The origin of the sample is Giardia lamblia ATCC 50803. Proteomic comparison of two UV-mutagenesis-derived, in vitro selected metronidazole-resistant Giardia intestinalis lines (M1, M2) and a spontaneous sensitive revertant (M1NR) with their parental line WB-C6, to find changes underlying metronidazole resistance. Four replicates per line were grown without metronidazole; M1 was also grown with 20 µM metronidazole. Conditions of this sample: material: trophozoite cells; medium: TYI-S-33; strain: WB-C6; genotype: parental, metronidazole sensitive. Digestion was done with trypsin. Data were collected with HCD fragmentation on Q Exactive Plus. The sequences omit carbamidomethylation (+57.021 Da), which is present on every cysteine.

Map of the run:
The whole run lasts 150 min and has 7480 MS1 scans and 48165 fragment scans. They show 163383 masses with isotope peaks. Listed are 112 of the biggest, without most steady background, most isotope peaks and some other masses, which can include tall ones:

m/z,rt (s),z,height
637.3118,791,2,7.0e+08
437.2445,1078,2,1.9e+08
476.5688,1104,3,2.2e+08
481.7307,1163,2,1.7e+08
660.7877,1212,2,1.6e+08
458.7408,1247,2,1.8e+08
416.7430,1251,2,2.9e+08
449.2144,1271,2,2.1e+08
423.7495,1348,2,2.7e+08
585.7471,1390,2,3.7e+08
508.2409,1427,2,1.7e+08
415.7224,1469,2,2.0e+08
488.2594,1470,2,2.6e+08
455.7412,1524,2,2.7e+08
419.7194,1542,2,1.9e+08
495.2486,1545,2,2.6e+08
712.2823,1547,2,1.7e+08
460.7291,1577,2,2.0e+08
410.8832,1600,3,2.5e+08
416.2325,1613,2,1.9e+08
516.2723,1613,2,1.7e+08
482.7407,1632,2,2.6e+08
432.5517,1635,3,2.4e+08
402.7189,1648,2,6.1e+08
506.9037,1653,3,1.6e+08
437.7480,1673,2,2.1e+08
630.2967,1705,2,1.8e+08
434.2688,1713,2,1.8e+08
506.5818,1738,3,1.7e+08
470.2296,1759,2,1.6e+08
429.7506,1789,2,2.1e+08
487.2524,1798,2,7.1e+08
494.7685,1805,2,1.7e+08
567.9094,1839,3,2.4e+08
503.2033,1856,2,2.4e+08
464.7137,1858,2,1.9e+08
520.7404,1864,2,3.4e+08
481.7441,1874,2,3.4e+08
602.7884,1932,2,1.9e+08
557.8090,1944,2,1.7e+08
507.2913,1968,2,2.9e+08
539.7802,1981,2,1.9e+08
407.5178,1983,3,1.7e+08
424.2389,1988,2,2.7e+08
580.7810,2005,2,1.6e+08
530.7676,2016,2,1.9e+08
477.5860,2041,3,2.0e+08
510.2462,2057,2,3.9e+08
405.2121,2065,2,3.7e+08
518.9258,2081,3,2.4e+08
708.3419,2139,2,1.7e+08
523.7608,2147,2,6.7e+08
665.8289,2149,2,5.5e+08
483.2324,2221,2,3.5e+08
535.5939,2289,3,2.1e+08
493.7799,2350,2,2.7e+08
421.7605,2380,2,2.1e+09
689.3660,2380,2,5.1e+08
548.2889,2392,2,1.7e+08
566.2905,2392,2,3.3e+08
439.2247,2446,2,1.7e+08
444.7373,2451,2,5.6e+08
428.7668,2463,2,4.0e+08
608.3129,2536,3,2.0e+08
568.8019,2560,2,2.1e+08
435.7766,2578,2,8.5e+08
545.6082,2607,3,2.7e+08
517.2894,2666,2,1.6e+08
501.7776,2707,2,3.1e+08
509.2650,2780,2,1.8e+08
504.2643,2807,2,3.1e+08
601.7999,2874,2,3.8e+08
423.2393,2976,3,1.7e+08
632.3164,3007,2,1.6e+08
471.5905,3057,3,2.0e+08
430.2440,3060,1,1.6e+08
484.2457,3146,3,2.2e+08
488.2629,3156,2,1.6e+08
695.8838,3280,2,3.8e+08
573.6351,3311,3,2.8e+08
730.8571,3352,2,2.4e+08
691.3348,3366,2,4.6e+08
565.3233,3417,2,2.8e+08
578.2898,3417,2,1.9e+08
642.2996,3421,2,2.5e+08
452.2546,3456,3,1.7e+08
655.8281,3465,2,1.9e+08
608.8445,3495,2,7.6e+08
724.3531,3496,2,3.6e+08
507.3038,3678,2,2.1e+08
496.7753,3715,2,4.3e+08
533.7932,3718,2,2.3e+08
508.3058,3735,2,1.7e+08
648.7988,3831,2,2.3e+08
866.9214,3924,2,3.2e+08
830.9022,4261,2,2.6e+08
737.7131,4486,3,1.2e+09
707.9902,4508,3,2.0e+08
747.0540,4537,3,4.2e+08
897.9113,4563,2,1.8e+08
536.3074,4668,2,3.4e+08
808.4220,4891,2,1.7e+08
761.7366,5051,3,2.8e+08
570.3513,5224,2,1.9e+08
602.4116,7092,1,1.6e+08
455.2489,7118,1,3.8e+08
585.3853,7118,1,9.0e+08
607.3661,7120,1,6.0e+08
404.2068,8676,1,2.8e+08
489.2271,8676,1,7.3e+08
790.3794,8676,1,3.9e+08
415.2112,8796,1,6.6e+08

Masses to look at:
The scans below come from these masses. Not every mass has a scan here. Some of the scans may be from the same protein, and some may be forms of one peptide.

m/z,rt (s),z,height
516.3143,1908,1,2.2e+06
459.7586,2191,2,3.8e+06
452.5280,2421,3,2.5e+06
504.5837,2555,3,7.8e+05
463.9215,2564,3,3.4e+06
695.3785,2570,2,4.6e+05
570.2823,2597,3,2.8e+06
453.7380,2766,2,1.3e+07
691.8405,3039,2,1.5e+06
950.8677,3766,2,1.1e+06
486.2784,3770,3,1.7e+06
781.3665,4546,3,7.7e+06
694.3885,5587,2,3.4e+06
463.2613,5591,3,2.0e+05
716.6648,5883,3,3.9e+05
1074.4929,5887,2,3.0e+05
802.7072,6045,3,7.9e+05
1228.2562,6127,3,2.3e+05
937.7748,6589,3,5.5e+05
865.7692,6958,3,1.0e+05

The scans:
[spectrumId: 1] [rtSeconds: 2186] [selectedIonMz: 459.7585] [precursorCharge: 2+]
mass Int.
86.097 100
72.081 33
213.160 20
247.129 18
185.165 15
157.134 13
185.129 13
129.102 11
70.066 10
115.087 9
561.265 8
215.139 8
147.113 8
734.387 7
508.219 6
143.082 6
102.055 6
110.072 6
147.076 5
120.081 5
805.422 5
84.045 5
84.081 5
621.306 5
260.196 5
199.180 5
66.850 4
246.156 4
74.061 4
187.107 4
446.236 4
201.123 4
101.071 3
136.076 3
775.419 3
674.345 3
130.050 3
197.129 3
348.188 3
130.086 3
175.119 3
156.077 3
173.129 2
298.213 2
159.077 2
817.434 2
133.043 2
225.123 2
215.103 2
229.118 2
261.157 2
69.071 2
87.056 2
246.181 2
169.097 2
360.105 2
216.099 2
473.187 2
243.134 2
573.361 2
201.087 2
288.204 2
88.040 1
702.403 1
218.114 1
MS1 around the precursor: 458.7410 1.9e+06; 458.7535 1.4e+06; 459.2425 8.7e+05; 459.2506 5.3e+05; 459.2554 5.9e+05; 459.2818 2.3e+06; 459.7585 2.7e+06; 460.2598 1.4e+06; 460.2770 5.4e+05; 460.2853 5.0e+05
Peptide call: IALICSNK
Estimated confidence: 0.99
Protein: Uncharacterized protein (GL50803_008726, A8BUF3)
Interpreted peaks: 84.081 -> immonium K-NH3; 86.097 -> immonium L/I; 87.056 -> immonium N; 129.102 -> y1-H2O; 130.086 -> y1-NH3; 133.043 -> immonium C(cam); 147.113 -> y1; 157.134 -> a2; 185.129 -> b2; 261.157 -> y2; 298.213 -> b3; 348.188 -> y3; 508.219 -> y4; 621.306 -> y5; 734.387 -> y6; 805.422 -> y7

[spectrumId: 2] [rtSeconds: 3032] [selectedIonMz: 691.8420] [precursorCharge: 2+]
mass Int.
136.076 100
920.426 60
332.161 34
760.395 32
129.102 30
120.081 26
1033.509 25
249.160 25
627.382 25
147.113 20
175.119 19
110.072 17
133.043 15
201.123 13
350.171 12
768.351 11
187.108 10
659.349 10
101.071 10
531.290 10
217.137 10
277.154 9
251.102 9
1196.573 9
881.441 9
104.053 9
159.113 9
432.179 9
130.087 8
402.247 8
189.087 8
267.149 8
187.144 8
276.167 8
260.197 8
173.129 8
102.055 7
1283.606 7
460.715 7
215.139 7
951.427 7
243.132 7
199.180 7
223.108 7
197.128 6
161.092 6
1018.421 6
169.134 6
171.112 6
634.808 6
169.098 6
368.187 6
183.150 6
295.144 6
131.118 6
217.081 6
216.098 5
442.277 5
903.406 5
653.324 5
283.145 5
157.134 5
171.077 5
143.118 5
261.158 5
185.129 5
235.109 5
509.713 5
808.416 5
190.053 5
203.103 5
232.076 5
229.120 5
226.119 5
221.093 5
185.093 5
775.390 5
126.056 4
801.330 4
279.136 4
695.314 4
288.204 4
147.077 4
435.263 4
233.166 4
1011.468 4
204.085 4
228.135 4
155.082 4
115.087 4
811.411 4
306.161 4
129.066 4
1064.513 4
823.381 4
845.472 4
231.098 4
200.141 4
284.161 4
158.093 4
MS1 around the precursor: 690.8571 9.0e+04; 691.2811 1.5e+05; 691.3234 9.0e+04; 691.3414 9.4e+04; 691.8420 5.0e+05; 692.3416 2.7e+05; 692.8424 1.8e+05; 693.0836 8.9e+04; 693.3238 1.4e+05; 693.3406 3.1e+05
Peptide call: VSYLCTQENLR
Estimated confidence: 0.99
Protein: Uncharacterized protein (GL50803_008726, A8BUF3)
Interpreted peaks: 101.071 -> immonium Q; 102.055 -> immonium E; 133.043 -> immonium C(cam); 136.076 -> immonium Y; 158.093 -> y1-NH3; 159.113 -> a2; 169.098 -> b2-H2O; 175.119 -> y1; 187.108 -> b2; 288.204 -> y2; 332.161 -> b3-H2O; 350.171 -> b3; 402.247 -> y3; 460.715 -> y7^2; 531.290 -> y4; 659.349 -> y5; 760.395 -> y6; 903.406 -> y7-NH3; 920.426 -> y7; 1033.509 -> y8; 1196.573 -> y9; 1283.606 -> y10

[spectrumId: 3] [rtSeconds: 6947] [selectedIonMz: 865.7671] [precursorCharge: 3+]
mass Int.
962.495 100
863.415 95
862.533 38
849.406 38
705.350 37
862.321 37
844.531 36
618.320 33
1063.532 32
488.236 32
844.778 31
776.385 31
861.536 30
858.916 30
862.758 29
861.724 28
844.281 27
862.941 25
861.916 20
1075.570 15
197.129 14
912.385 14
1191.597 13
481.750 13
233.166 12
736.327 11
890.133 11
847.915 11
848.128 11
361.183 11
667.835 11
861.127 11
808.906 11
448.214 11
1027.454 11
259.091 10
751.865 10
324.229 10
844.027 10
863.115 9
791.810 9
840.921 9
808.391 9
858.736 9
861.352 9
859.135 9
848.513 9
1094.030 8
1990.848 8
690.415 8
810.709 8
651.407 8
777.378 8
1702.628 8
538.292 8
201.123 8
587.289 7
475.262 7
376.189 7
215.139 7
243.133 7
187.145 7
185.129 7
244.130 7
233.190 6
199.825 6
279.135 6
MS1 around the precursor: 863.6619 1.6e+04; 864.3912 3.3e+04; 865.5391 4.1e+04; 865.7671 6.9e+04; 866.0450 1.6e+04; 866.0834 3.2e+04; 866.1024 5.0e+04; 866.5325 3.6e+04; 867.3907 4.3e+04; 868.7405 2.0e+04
Peptide call: DPTHDVALLLEEAQTVSASGISGER
Estimated confidence: 0.99
Protein: Uncharacterized protein (GL50803_008726, A8BUF3)
Interpreted peaks: 185.129 -> int. AL; 201.123 -> int. TV; 215.139 -> int. LE-CO; 243.133 -> int. LE; 259.091 -> int. EE; 361.183 -> y3; 448.214 -> y4; 481.750 -> b9^2; 538.292 -> b10^2; 587.289 -> y12-H2O^2; 618.320 -> y6; 705.350 -> y7; 736.327 -> b7; 751.865 -> y15-H2O^2; 776.385 -> y8; 808.391 -> b15-H2O^2; 849.406 -> b8; 863.415 -> y9; 962.495 -> b9; 1063.532 -> y11; 1075.570 -> b10; 1191.597 -> y12

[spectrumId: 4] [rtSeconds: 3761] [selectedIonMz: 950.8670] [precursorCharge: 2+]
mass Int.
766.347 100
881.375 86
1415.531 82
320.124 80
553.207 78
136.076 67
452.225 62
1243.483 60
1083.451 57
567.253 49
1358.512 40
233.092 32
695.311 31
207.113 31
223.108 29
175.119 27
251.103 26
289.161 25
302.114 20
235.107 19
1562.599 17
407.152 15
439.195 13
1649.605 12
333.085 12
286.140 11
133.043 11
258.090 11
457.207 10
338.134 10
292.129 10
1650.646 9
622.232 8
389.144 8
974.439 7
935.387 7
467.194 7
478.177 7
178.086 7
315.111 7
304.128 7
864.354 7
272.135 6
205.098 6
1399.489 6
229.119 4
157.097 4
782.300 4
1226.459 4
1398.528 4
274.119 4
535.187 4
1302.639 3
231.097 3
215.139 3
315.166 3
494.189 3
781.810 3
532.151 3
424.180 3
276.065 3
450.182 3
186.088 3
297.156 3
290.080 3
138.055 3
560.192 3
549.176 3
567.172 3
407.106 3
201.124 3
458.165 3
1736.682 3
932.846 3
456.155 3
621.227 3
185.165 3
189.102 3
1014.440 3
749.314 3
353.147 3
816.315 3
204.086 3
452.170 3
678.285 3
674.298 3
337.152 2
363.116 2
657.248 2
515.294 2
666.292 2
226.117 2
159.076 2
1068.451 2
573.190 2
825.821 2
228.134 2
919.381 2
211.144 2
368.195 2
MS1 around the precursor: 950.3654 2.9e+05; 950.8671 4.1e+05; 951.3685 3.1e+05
Peptide call: YSSFGDCMADAQDYNR via the M+1 peak
Estimated confidence: 0.99
Protein: Uncharacterized protein (GL50803_008726, A8BUF3)
Interpreted peaks: 133.043 -> immonium C(cam); 136.076 -> immonium Y; 175.119 -> y1; 205.098 -> int. FG; 207.113 -> int. SF-CO; 223.108 -> a2; 233.092 -> b2-H2O; 235.107 -> int. SF; 251.103 -> b2; 272.135 -> y2-NH3; 274.119 -> int. SFG-H2O; 276.065 -> int. DC; 289.161 -> y2; 292.129 -> int. SFG; 320.124 -> b3-H2O; 333.085 -> int. GDC; 338.134 -> b3; 363.116 -> int. CMA; 407.106 -> int. DCM; 452.225 -> y3; 467.194 -> b4-H2O; 567.253 -> y4; 657.248 -> b6; 678.285 -> y5-NH3; 695.311 -> y5; 749.314 -> y6-NH3; 766.347 -> y6; 781.810 -> y13^2; 816.315 -> y14-H2O^2; 864.354 -> y7-NH3; 881.375 -> y7; 935.387 -> y8-NH3; 1083.451 -> y9; 1226.459 -> y10-NH3; 1243.483 -> y10; 1358.512 -> y11; 1415.531 -> y12; 1562.599 -> y13

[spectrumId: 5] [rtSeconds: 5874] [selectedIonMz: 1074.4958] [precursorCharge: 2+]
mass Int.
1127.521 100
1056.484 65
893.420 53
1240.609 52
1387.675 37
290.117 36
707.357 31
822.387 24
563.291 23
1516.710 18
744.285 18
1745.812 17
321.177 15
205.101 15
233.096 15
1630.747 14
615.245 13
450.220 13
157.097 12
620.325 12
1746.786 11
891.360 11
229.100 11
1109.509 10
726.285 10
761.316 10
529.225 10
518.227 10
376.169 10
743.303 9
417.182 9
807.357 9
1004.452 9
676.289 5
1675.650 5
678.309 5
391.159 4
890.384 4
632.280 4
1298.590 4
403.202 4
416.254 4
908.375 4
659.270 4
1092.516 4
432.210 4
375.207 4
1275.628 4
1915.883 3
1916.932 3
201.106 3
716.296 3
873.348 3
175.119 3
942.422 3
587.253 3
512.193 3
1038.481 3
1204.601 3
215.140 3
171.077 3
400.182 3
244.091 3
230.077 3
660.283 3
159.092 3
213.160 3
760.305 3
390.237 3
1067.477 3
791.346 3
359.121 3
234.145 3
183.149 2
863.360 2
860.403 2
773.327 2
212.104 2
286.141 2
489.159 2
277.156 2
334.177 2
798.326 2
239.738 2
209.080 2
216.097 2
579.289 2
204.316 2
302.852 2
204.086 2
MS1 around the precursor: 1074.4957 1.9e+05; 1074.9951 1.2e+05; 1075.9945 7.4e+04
Peptide call: TMGLDNEFIAYADSGLESSK
Estimated confidence: 0.99
Protein: Uncharacterized protein (GL50803_008726, A8BUF3)
Interpreted peaks: 205.101 -> a2; 216.097 -> int. NE-CO; 230.077 -> int. DN; 233.096 -> b2; 234.145 -> y2; 244.091 -> int. NE; 286.141 -> int. GLD; 290.117 -> b3; 321.177 -> y3; 359.121 -> int. DNE; 375.207 -> a4; 391.159 -> int. NEF; 400.182 -> int. GLDN; 403.202 -> b4; 417.182 -> int. MGLD; 432.210 -> y4-H2O; 450.220 -> y4; 518.227 -> b5; 615.245 -> b6-NH3; 620.325 -> y6; 632.280 -> b6; 707.357 -> y7; 743.303 -> b7-H2O; 744.285 -> b7-NH3; 761.316 -> b7; 822.387 -> y8; 890.384 -> b8-H2O; 891.360 -> b8-NH3; 893.420 -> y9; 908.375 -> b8; 1004.452 -> b9-NH3; 1038.481 -> y10-H2O; 1056.484 -> y10; 1092.516 -> b10; 1109.509 -> y11-H2O; 1127.521 -> y11; 1240.609 -> y12; 1387.675 -> y13; 1516.710 -> y14; 1630.747 -> y15; 1915.883 -> y18

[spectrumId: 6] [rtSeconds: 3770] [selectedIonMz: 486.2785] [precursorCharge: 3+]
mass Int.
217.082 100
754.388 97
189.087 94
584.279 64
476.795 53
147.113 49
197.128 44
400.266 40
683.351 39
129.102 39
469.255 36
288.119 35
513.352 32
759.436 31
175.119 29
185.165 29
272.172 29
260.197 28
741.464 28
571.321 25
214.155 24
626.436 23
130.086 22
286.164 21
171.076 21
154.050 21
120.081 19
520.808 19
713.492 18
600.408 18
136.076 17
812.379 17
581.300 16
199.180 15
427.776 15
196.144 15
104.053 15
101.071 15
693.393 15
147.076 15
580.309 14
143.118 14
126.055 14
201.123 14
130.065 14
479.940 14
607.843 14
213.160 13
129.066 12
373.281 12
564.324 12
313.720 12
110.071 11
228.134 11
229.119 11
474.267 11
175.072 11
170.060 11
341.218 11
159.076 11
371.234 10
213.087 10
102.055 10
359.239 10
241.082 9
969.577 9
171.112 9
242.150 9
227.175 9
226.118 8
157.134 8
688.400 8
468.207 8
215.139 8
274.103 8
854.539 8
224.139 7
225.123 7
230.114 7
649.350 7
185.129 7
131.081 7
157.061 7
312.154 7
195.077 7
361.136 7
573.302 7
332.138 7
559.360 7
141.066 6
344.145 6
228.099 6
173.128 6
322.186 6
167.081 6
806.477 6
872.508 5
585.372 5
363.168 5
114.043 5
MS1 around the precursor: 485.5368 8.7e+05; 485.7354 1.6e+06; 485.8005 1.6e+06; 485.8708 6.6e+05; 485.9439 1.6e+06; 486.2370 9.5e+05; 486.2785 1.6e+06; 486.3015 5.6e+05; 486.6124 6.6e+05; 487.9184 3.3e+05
Peptide call: QLSSADLDLIKPR via the M+1 peak
Estimated confidence: 0.99
Protein: Uncharacterized protein (GL50803_008726, A8BUF3)
Interpreted peaks: 101.071 -> a1; 175.119 -> y1; 214.155 -> a2; 224.139 -> b2-H2O; 225.123 -> b2-NH3; 242.150 -> b2; 272.172 -> y2; 274.103 -> int. SAD; 312.154 -> b3-NH3; 313.720 -> y5^2; 344.145 -> int. DLD; 361.136 -> int. SSAD; 371.234 -> y6^2; 400.266 -> y3; 427.776 -> y7^2; 479.940 -> precursor-H2O^3; 513.352 -> y4; 520.808 -> y9^2; 564.324 -> y10^2; 607.843 -> y11^2; 626.436 -> y5; 741.464 -> y6; 812.379 -> b8-H2O; 854.539 -> y7; 969.577 -> y8

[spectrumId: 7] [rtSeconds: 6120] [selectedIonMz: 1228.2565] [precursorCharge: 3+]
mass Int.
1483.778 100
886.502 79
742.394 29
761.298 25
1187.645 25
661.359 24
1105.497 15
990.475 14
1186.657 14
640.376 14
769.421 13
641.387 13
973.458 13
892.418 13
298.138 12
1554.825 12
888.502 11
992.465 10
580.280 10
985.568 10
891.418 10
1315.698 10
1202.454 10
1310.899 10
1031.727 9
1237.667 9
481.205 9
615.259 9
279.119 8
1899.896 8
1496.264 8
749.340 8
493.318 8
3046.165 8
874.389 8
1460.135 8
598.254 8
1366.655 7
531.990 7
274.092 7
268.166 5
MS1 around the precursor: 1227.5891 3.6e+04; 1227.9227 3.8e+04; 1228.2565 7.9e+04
Peptide call: QIDEEYLVDYQSGQIDETAPAEGGSVPKPVAFEV via the M+2 peak
Estimated confidence: 0.90
Protein: Uncharacterized protein (GL50803_008726, A8BUF3)
Interpreted peaks: 268.166 -> int. PVA; 298.138 -> int. PAE; 615.259 -> b5; 661.359 -> y6; 742.394 -> y15^2; 761.298 -> b6-NH3; 874.389 -> b7-NH3; 886.502 -> y8; 891.418 -> b7; 892.418 -> b7 isotope; 973.458 -> b8-NH3; 985.568 -> y9; 990.475 -> b8; 1105.497 -> b9; 1186.657 -> y12; 1315.698 -> y13; 1483.778 -> y15; 1554.825 -> y16; 1899.896 -> y19

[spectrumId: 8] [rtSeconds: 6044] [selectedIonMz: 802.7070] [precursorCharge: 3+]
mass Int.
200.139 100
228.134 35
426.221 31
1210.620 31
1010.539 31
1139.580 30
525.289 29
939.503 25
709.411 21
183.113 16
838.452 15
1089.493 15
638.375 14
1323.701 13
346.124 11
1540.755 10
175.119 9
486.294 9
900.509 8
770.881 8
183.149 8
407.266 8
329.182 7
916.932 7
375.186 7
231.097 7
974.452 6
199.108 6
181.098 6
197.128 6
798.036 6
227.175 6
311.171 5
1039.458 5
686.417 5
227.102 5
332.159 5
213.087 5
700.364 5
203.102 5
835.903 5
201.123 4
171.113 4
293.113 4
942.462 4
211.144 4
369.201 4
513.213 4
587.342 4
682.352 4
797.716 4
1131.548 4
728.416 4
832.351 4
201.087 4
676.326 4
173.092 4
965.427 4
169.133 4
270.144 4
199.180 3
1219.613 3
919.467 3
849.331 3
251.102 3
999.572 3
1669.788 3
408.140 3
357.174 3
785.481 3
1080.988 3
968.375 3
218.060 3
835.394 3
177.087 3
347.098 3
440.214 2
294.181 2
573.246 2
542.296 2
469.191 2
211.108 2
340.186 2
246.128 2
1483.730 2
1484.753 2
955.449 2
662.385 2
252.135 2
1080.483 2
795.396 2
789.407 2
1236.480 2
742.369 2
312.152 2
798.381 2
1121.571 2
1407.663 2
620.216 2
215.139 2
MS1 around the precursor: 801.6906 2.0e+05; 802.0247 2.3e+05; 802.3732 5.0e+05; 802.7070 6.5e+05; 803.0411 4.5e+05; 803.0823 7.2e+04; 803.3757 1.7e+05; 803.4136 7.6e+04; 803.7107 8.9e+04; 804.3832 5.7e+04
Peptide call: NITEDYEGCLAEATEAIVGGHR via the M+1 peak
Estimated confidence: 0.99
Protein: Uncharacterized protein (GL50803_008726, A8BUF3)
Interpreted peaks: 173.092 -> int. AT; 175.119 -> y1; 197.128 -> int. IT-H2O; 200.139 -> a2; 201.087 -> int. AE; 203.102 -> int. TE-CO; 211.108 -> b2-NH3; 213.087 -> int. TE-H2O; 215.139 -> int. IT; 218.060 -> int. GC; 228.134 -> b2; 231.097 -> int. TE; 293.113 -> int. YE; 311.171 -> b3-H2O; 312.152 -> b3-NH3; 329.182 -> b3; 346.124 -> int. TED; 369.201 -> y3; 408.140 -> int. EDY; 426.221 -> y4; 440.214 -> b4-H2O; 525.289 -> y5; 573.246 -> b5; 638.375 -> y6; 709.411 -> y7; 742.369 -> y14^2; 770.881 -> y15^2; 835.394 -> y16^2; 835.903 -> y16^2 isotope; 838.452 -> y8; 916.932 -> y17^2; 939.503 -> y9; 974.452 -> y18^2; 1010.539 -> y10; 1080.483 -> y20-H2O^2; 1080.988 -> y20-NH3^2; 1089.493 -> y20^2; 1121.571 -> y11-H2O; 1139.580 -> y11; 1210.620 -> y12; 1323.701 -> y13; 1483.730 -> y14; 1540.755 -> y15; 1669.788 -> y16

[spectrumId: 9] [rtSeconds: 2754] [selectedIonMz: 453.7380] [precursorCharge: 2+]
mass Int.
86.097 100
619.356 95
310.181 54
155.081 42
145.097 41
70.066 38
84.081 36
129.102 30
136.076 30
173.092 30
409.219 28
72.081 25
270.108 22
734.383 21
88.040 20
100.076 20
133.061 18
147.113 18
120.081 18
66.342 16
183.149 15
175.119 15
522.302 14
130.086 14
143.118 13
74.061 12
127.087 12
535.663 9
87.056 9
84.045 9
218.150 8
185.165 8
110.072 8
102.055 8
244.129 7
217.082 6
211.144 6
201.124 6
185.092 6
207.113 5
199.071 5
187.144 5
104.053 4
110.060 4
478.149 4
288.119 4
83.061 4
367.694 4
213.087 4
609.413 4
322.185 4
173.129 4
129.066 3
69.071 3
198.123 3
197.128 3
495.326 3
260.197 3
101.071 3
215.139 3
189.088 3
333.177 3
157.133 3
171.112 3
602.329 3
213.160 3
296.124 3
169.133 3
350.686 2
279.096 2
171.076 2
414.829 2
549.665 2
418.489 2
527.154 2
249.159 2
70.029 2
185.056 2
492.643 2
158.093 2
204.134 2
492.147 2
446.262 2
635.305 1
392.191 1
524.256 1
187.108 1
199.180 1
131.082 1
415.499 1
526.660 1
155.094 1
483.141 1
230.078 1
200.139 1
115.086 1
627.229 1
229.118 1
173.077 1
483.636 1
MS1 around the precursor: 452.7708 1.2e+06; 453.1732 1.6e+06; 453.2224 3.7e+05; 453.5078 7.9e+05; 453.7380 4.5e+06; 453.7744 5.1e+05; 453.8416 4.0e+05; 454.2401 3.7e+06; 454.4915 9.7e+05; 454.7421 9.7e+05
Peptide call: ATDPISFR
Estimated confidence: 0.99
Protein: Uncharacterized protein (GL50803_008726, A8BUF3)
Interpreted peaks: 70.066 -> immonium P; 74.061 -> immonium T; 86.097 -> immonium L/I; 88.040 -> immonium D; 120.081 -> immonium F; 145.097 -> a2; 155.081 -> b2-H2O; 158.093 -> y1-NH3; 173.092 -> b2; 173.129 -> int. IS-CO; 175.119 -> y1; 183.149 -> int. PI-CO; 185.092 -> int. DP-CO; 189.088 -> int. TD-CO; 199.071 -> int. TD-H2O; 201.124 -> int. IS; 211.144 -> int. PI; 213.087 -> int. DP; 217.082 -> int. TD; 270.108 -> b3-H2O; 288.119 -> b3; 310.181 -> y5^2; 322.185 -> y2; 367.694 -> y6^2; 392.191 -> y3-NH3; 409.219 -> y3; 522.302 -> y4; 602.329 -> y5-NH3; 619.356 -> y5; 734.383 -> y6

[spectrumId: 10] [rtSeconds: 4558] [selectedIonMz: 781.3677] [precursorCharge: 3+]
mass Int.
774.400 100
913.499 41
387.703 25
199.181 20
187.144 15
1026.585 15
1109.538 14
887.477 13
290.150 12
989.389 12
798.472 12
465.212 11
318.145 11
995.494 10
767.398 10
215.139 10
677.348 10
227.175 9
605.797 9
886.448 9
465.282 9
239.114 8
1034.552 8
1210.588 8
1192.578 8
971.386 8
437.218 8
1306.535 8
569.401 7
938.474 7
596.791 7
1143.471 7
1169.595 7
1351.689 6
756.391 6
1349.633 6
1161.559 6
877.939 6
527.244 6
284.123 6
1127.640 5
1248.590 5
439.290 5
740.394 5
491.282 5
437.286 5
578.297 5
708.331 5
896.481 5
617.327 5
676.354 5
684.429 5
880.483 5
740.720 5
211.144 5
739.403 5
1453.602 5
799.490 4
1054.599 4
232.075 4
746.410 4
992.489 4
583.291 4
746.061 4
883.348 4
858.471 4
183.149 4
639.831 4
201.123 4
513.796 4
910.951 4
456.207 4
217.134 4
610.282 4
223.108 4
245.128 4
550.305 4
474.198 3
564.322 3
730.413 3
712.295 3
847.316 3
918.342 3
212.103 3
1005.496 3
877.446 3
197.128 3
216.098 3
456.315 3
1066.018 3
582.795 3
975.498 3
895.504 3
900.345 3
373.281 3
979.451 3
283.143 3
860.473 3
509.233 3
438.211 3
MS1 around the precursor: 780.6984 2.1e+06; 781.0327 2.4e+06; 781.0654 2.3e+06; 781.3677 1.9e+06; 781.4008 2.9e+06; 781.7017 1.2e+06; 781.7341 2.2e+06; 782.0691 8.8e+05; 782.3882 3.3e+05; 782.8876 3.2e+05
Peptide call: not identified

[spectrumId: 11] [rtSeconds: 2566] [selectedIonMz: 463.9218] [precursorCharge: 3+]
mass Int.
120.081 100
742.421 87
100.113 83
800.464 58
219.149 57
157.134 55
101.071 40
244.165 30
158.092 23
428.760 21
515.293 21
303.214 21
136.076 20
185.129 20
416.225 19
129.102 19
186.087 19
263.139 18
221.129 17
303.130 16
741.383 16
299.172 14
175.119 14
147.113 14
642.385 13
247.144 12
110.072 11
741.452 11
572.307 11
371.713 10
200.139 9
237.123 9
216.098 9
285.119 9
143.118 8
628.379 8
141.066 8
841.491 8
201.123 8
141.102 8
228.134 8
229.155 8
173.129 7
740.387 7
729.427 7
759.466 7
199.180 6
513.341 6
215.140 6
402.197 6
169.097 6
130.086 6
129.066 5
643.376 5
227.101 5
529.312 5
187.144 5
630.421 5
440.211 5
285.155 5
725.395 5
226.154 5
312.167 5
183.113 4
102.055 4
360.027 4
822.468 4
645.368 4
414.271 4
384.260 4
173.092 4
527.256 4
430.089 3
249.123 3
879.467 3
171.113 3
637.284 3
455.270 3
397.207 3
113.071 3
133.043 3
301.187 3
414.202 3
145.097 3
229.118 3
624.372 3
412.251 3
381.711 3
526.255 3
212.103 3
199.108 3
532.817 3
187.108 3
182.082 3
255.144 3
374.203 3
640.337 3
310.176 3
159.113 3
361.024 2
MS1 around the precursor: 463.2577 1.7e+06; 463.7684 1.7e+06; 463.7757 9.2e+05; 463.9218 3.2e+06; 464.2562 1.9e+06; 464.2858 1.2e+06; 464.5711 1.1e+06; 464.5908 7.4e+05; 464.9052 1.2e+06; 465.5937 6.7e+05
Peptide call: FVSSQVPNLDKR
Estimated confidence: 0.99
Protein: Uncharacterized protein (GL50803_008726, A8BUF3)
Interpreted peaks: 101.071 -> immonium Q; 120.081 -> immonium F; 158.092 -> y1-NH3; 175.119 -> y1; 219.149 -> a2; 247.144 -> b2; 285.119 -> int. SSQ-H2O; 303.130 -> int. SSQ; 303.214 -> y2; 371.713 -> y6^2; 402.197 -> int. VSSQ; 440.211 -> int. PNLD; 572.307 -> y10^2; 645.368 -> y5; 725.395 -> y6-NH3; 742.421 -> y6; 841.491 -> y7

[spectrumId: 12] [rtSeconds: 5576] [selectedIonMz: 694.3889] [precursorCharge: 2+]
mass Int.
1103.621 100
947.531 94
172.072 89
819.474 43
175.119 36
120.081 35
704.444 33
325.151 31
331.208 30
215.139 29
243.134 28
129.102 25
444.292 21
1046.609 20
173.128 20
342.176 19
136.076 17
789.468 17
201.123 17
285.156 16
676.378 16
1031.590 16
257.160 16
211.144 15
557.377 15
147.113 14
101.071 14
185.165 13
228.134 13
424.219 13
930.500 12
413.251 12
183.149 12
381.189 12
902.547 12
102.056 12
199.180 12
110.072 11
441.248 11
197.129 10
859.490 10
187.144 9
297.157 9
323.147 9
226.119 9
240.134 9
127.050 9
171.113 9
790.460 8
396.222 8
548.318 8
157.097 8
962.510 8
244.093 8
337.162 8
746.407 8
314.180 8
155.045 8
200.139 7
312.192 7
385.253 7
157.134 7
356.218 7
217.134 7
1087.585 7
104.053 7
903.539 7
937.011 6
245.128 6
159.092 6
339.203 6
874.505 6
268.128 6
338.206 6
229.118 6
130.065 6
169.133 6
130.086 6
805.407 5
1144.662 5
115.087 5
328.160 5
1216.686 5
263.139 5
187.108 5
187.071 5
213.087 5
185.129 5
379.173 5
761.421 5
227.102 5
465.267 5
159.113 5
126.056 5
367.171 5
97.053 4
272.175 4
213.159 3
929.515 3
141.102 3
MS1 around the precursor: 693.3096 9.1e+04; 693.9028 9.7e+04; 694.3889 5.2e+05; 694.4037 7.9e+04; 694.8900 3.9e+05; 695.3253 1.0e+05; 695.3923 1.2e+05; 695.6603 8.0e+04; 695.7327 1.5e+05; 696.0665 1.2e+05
Peptide call: GNIGVQDFLLGVR
Estimated confidence: 0.99
Protein: Uncharacterized protein (GL50803_008726, A8BUF3)
Interpreted peaks: 101.071 -> immonium Q; 120.081 -> immonium F; 129.102 -> int. GV-CO; 155.045 -> b2-NH3; 157.097 -> int. GV; 171.113 -> int. IG; 172.072 -> b2; 175.119 -> y1; 200.139 -> int. NI-CO; 228.134 -> int. NI; 244.093 -> int. QD; 257.160 -> a3; 268.128 -> b3-NH3; 285.156 -> b3; 314.180 -> y3-NH3; 325.151 -> b4-NH3; 331.208 -> y3; 342.176 -> b4; 413.251 -> a5; 424.219 -> b5-NH3; 441.248 -> b5; 444.292 -> y4; 465.267 -> y8-H2O^2; 557.377 -> y5; 704.444 -> y6; 819.474 -> y7; 929.515 -> y8-H2O; 930.500 -> y8-NH3; 947.531 -> y8; 1046.609 -> y9; 1103.621 -> y10
Likely also present: ELIELIQYPIR [z=2] - 243.134 -> b2; 356.218 -> b3; 385.253 -> y3; 548.318 -> y4; 676.378 -> y5; 902.547 -> y7; 1031.590 -> y8

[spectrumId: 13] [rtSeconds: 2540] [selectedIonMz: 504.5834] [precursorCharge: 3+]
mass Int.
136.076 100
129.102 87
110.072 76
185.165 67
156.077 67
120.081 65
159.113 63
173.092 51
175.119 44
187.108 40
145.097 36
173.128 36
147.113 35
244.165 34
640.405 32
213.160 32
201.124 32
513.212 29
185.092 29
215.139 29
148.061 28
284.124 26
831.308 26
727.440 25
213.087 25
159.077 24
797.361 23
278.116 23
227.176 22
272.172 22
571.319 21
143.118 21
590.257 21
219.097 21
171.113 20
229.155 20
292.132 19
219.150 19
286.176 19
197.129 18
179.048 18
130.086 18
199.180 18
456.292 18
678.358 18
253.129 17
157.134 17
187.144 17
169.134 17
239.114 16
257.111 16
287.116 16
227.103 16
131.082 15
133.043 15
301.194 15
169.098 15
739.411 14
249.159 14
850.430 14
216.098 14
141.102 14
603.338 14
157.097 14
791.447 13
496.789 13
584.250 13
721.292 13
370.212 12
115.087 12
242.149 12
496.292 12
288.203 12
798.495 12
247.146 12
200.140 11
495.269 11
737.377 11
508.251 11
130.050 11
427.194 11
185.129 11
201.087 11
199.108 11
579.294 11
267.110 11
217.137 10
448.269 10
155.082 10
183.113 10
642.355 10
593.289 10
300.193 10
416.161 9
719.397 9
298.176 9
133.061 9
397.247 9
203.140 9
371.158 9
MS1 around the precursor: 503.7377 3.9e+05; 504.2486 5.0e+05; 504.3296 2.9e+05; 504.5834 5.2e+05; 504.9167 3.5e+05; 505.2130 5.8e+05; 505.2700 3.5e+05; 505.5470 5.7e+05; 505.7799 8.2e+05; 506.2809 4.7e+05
Peptide call: SVMEHSTPADAIPR via the M+1 peak
Estimated confidence: 0.95
Protein: Uncharacterized protein (GL50803_008726, A8BUF3)
Interpreted peaks: 110.072 -> immonium H; 159.113 -> a2; 169.098 -> b2-H2O; 175.119 -> y1; 187.108 -> b2; 272.172 -> y2; 370.212 -> y7^2; 456.292 -> y4; 571.319 -> y5; 584.250 -> b5; 642.355 -> y6; 739.411 -> y7

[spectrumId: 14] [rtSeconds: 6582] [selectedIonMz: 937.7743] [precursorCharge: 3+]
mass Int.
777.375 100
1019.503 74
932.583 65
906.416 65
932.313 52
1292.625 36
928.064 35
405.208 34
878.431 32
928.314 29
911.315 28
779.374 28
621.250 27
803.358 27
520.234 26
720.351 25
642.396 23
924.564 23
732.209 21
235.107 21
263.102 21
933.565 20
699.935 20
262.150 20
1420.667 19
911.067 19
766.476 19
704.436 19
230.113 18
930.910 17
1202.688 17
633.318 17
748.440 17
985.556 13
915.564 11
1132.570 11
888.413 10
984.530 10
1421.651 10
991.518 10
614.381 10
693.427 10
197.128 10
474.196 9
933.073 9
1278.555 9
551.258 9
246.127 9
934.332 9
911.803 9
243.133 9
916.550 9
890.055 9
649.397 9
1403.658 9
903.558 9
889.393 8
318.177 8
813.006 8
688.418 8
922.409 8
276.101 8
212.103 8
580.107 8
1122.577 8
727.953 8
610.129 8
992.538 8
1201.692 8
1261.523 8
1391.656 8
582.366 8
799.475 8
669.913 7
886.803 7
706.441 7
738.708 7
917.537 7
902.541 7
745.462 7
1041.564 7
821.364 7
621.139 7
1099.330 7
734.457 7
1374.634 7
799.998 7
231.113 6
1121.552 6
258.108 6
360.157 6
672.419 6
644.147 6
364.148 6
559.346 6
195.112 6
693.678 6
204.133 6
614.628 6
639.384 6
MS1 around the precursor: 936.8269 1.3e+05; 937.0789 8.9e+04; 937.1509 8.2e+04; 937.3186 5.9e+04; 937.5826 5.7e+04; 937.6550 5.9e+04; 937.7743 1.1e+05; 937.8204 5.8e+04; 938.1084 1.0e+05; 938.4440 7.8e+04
Peptide call: DFTQESLTNNQIQCILEGSLDSNGK
Estimated confidence: 0.99
Protein: Uncharacterized protein (GL50803_008726, A8BUF3)
Interpreted peaks: 204.133 -> y2; 235.107 -> a2; 263.102 -> b2; 318.177 -> y3; 364.148 -> b3; 405.208 -> y4; 474.196 -> b4-H2O; 520.234 -> y5; 621.250 -> b5; 633.318 -> y6; 720.351 -> y7; 777.375 -> y8; 803.358 -> b7-H2O; 821.364 -> b7; 888.413 -> y9-H2O; 889.393 -> y9-NH3; 906.416 -> y9; 922.409 -> b8; 1019.503 -> y10; 1132.570 -> y11; 1261.523 -> b11-NH3; 1278.555 -> b11; 1292.625 -> y12; 1403.658 -> y13-NH3; 1420.667 -> y13

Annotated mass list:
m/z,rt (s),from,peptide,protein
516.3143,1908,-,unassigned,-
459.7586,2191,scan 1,IALICSNK,Uncharacterized protein (A8BUF3)
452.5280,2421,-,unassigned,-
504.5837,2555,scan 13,SVMEHSTPADAIPR via the M+1 peak,Uncharacterized protein (A8BUF3)
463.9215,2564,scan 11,FVSSQVPNLDKR,Uncharacterized protein (A8BUF3)
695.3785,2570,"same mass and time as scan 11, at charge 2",FVSSQVPNLDKR,Uncharacterized protein (A8BUF3)
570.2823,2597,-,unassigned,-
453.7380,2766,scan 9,ATDPISFR,Uncharacterized protein (A8BUF3)
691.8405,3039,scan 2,VSYLCTQENLR,Uncharacterized protein (A8BUF3)
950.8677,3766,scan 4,YSSFGDCMADAQDYNR via the M+1 peak,Uncharacterized protein (A8BUF3)
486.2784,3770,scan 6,QLSSADLDLIKPR via the M+1 peak,Uncharacterized protein (A8BUF3)
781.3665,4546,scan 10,unassigned,-
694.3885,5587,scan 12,GNIGVQDFLLGVR,Uncharacterized protein (A8BUF3)
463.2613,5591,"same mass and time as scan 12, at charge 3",GNIGVQDFLLGVR,Uncharacterized protein (A8BUF3)
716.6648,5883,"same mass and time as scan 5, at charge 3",TMGLDNEFIAYADSGLESSK,Uncharacterized protein (A8BUF3)
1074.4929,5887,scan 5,TMGLDNEFIAYADSGLESSK,Uncharacterized protein (A8BUF3)
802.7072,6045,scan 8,NITEDYEGCLAEATEAIVGGHR via the M+1 peak,Uncharacterized protein (A8BUF3)
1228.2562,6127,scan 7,QIDEEYLVDYQSGQIDETAPAEGGSVPKPVAFEV via the M+2 peak,Uncharacterized protein (A8BUF3)
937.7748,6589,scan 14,DFTQESLTNNQIQCILEGSLDSNGK,Uncharacterized protein (A8BUF3)
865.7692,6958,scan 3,DPTHDVALLLEEAQTVSASGISGER,Uncharacterized protein (A8BUF3)

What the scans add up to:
- Scans 1, 2, 3, 4, 5, 6, 7, 8, 9, 11, 12, 13 and 14: 13 peptides of Uncharacterized protein (GL50803_008726, A8BUF3). These scans cover residues 235-247, 307-331, 390-413, 423-434, 440-450, 681-688, 693-717, 726-745, 796-808, 834-855, 900-913 and 935-968 of its 968 residues.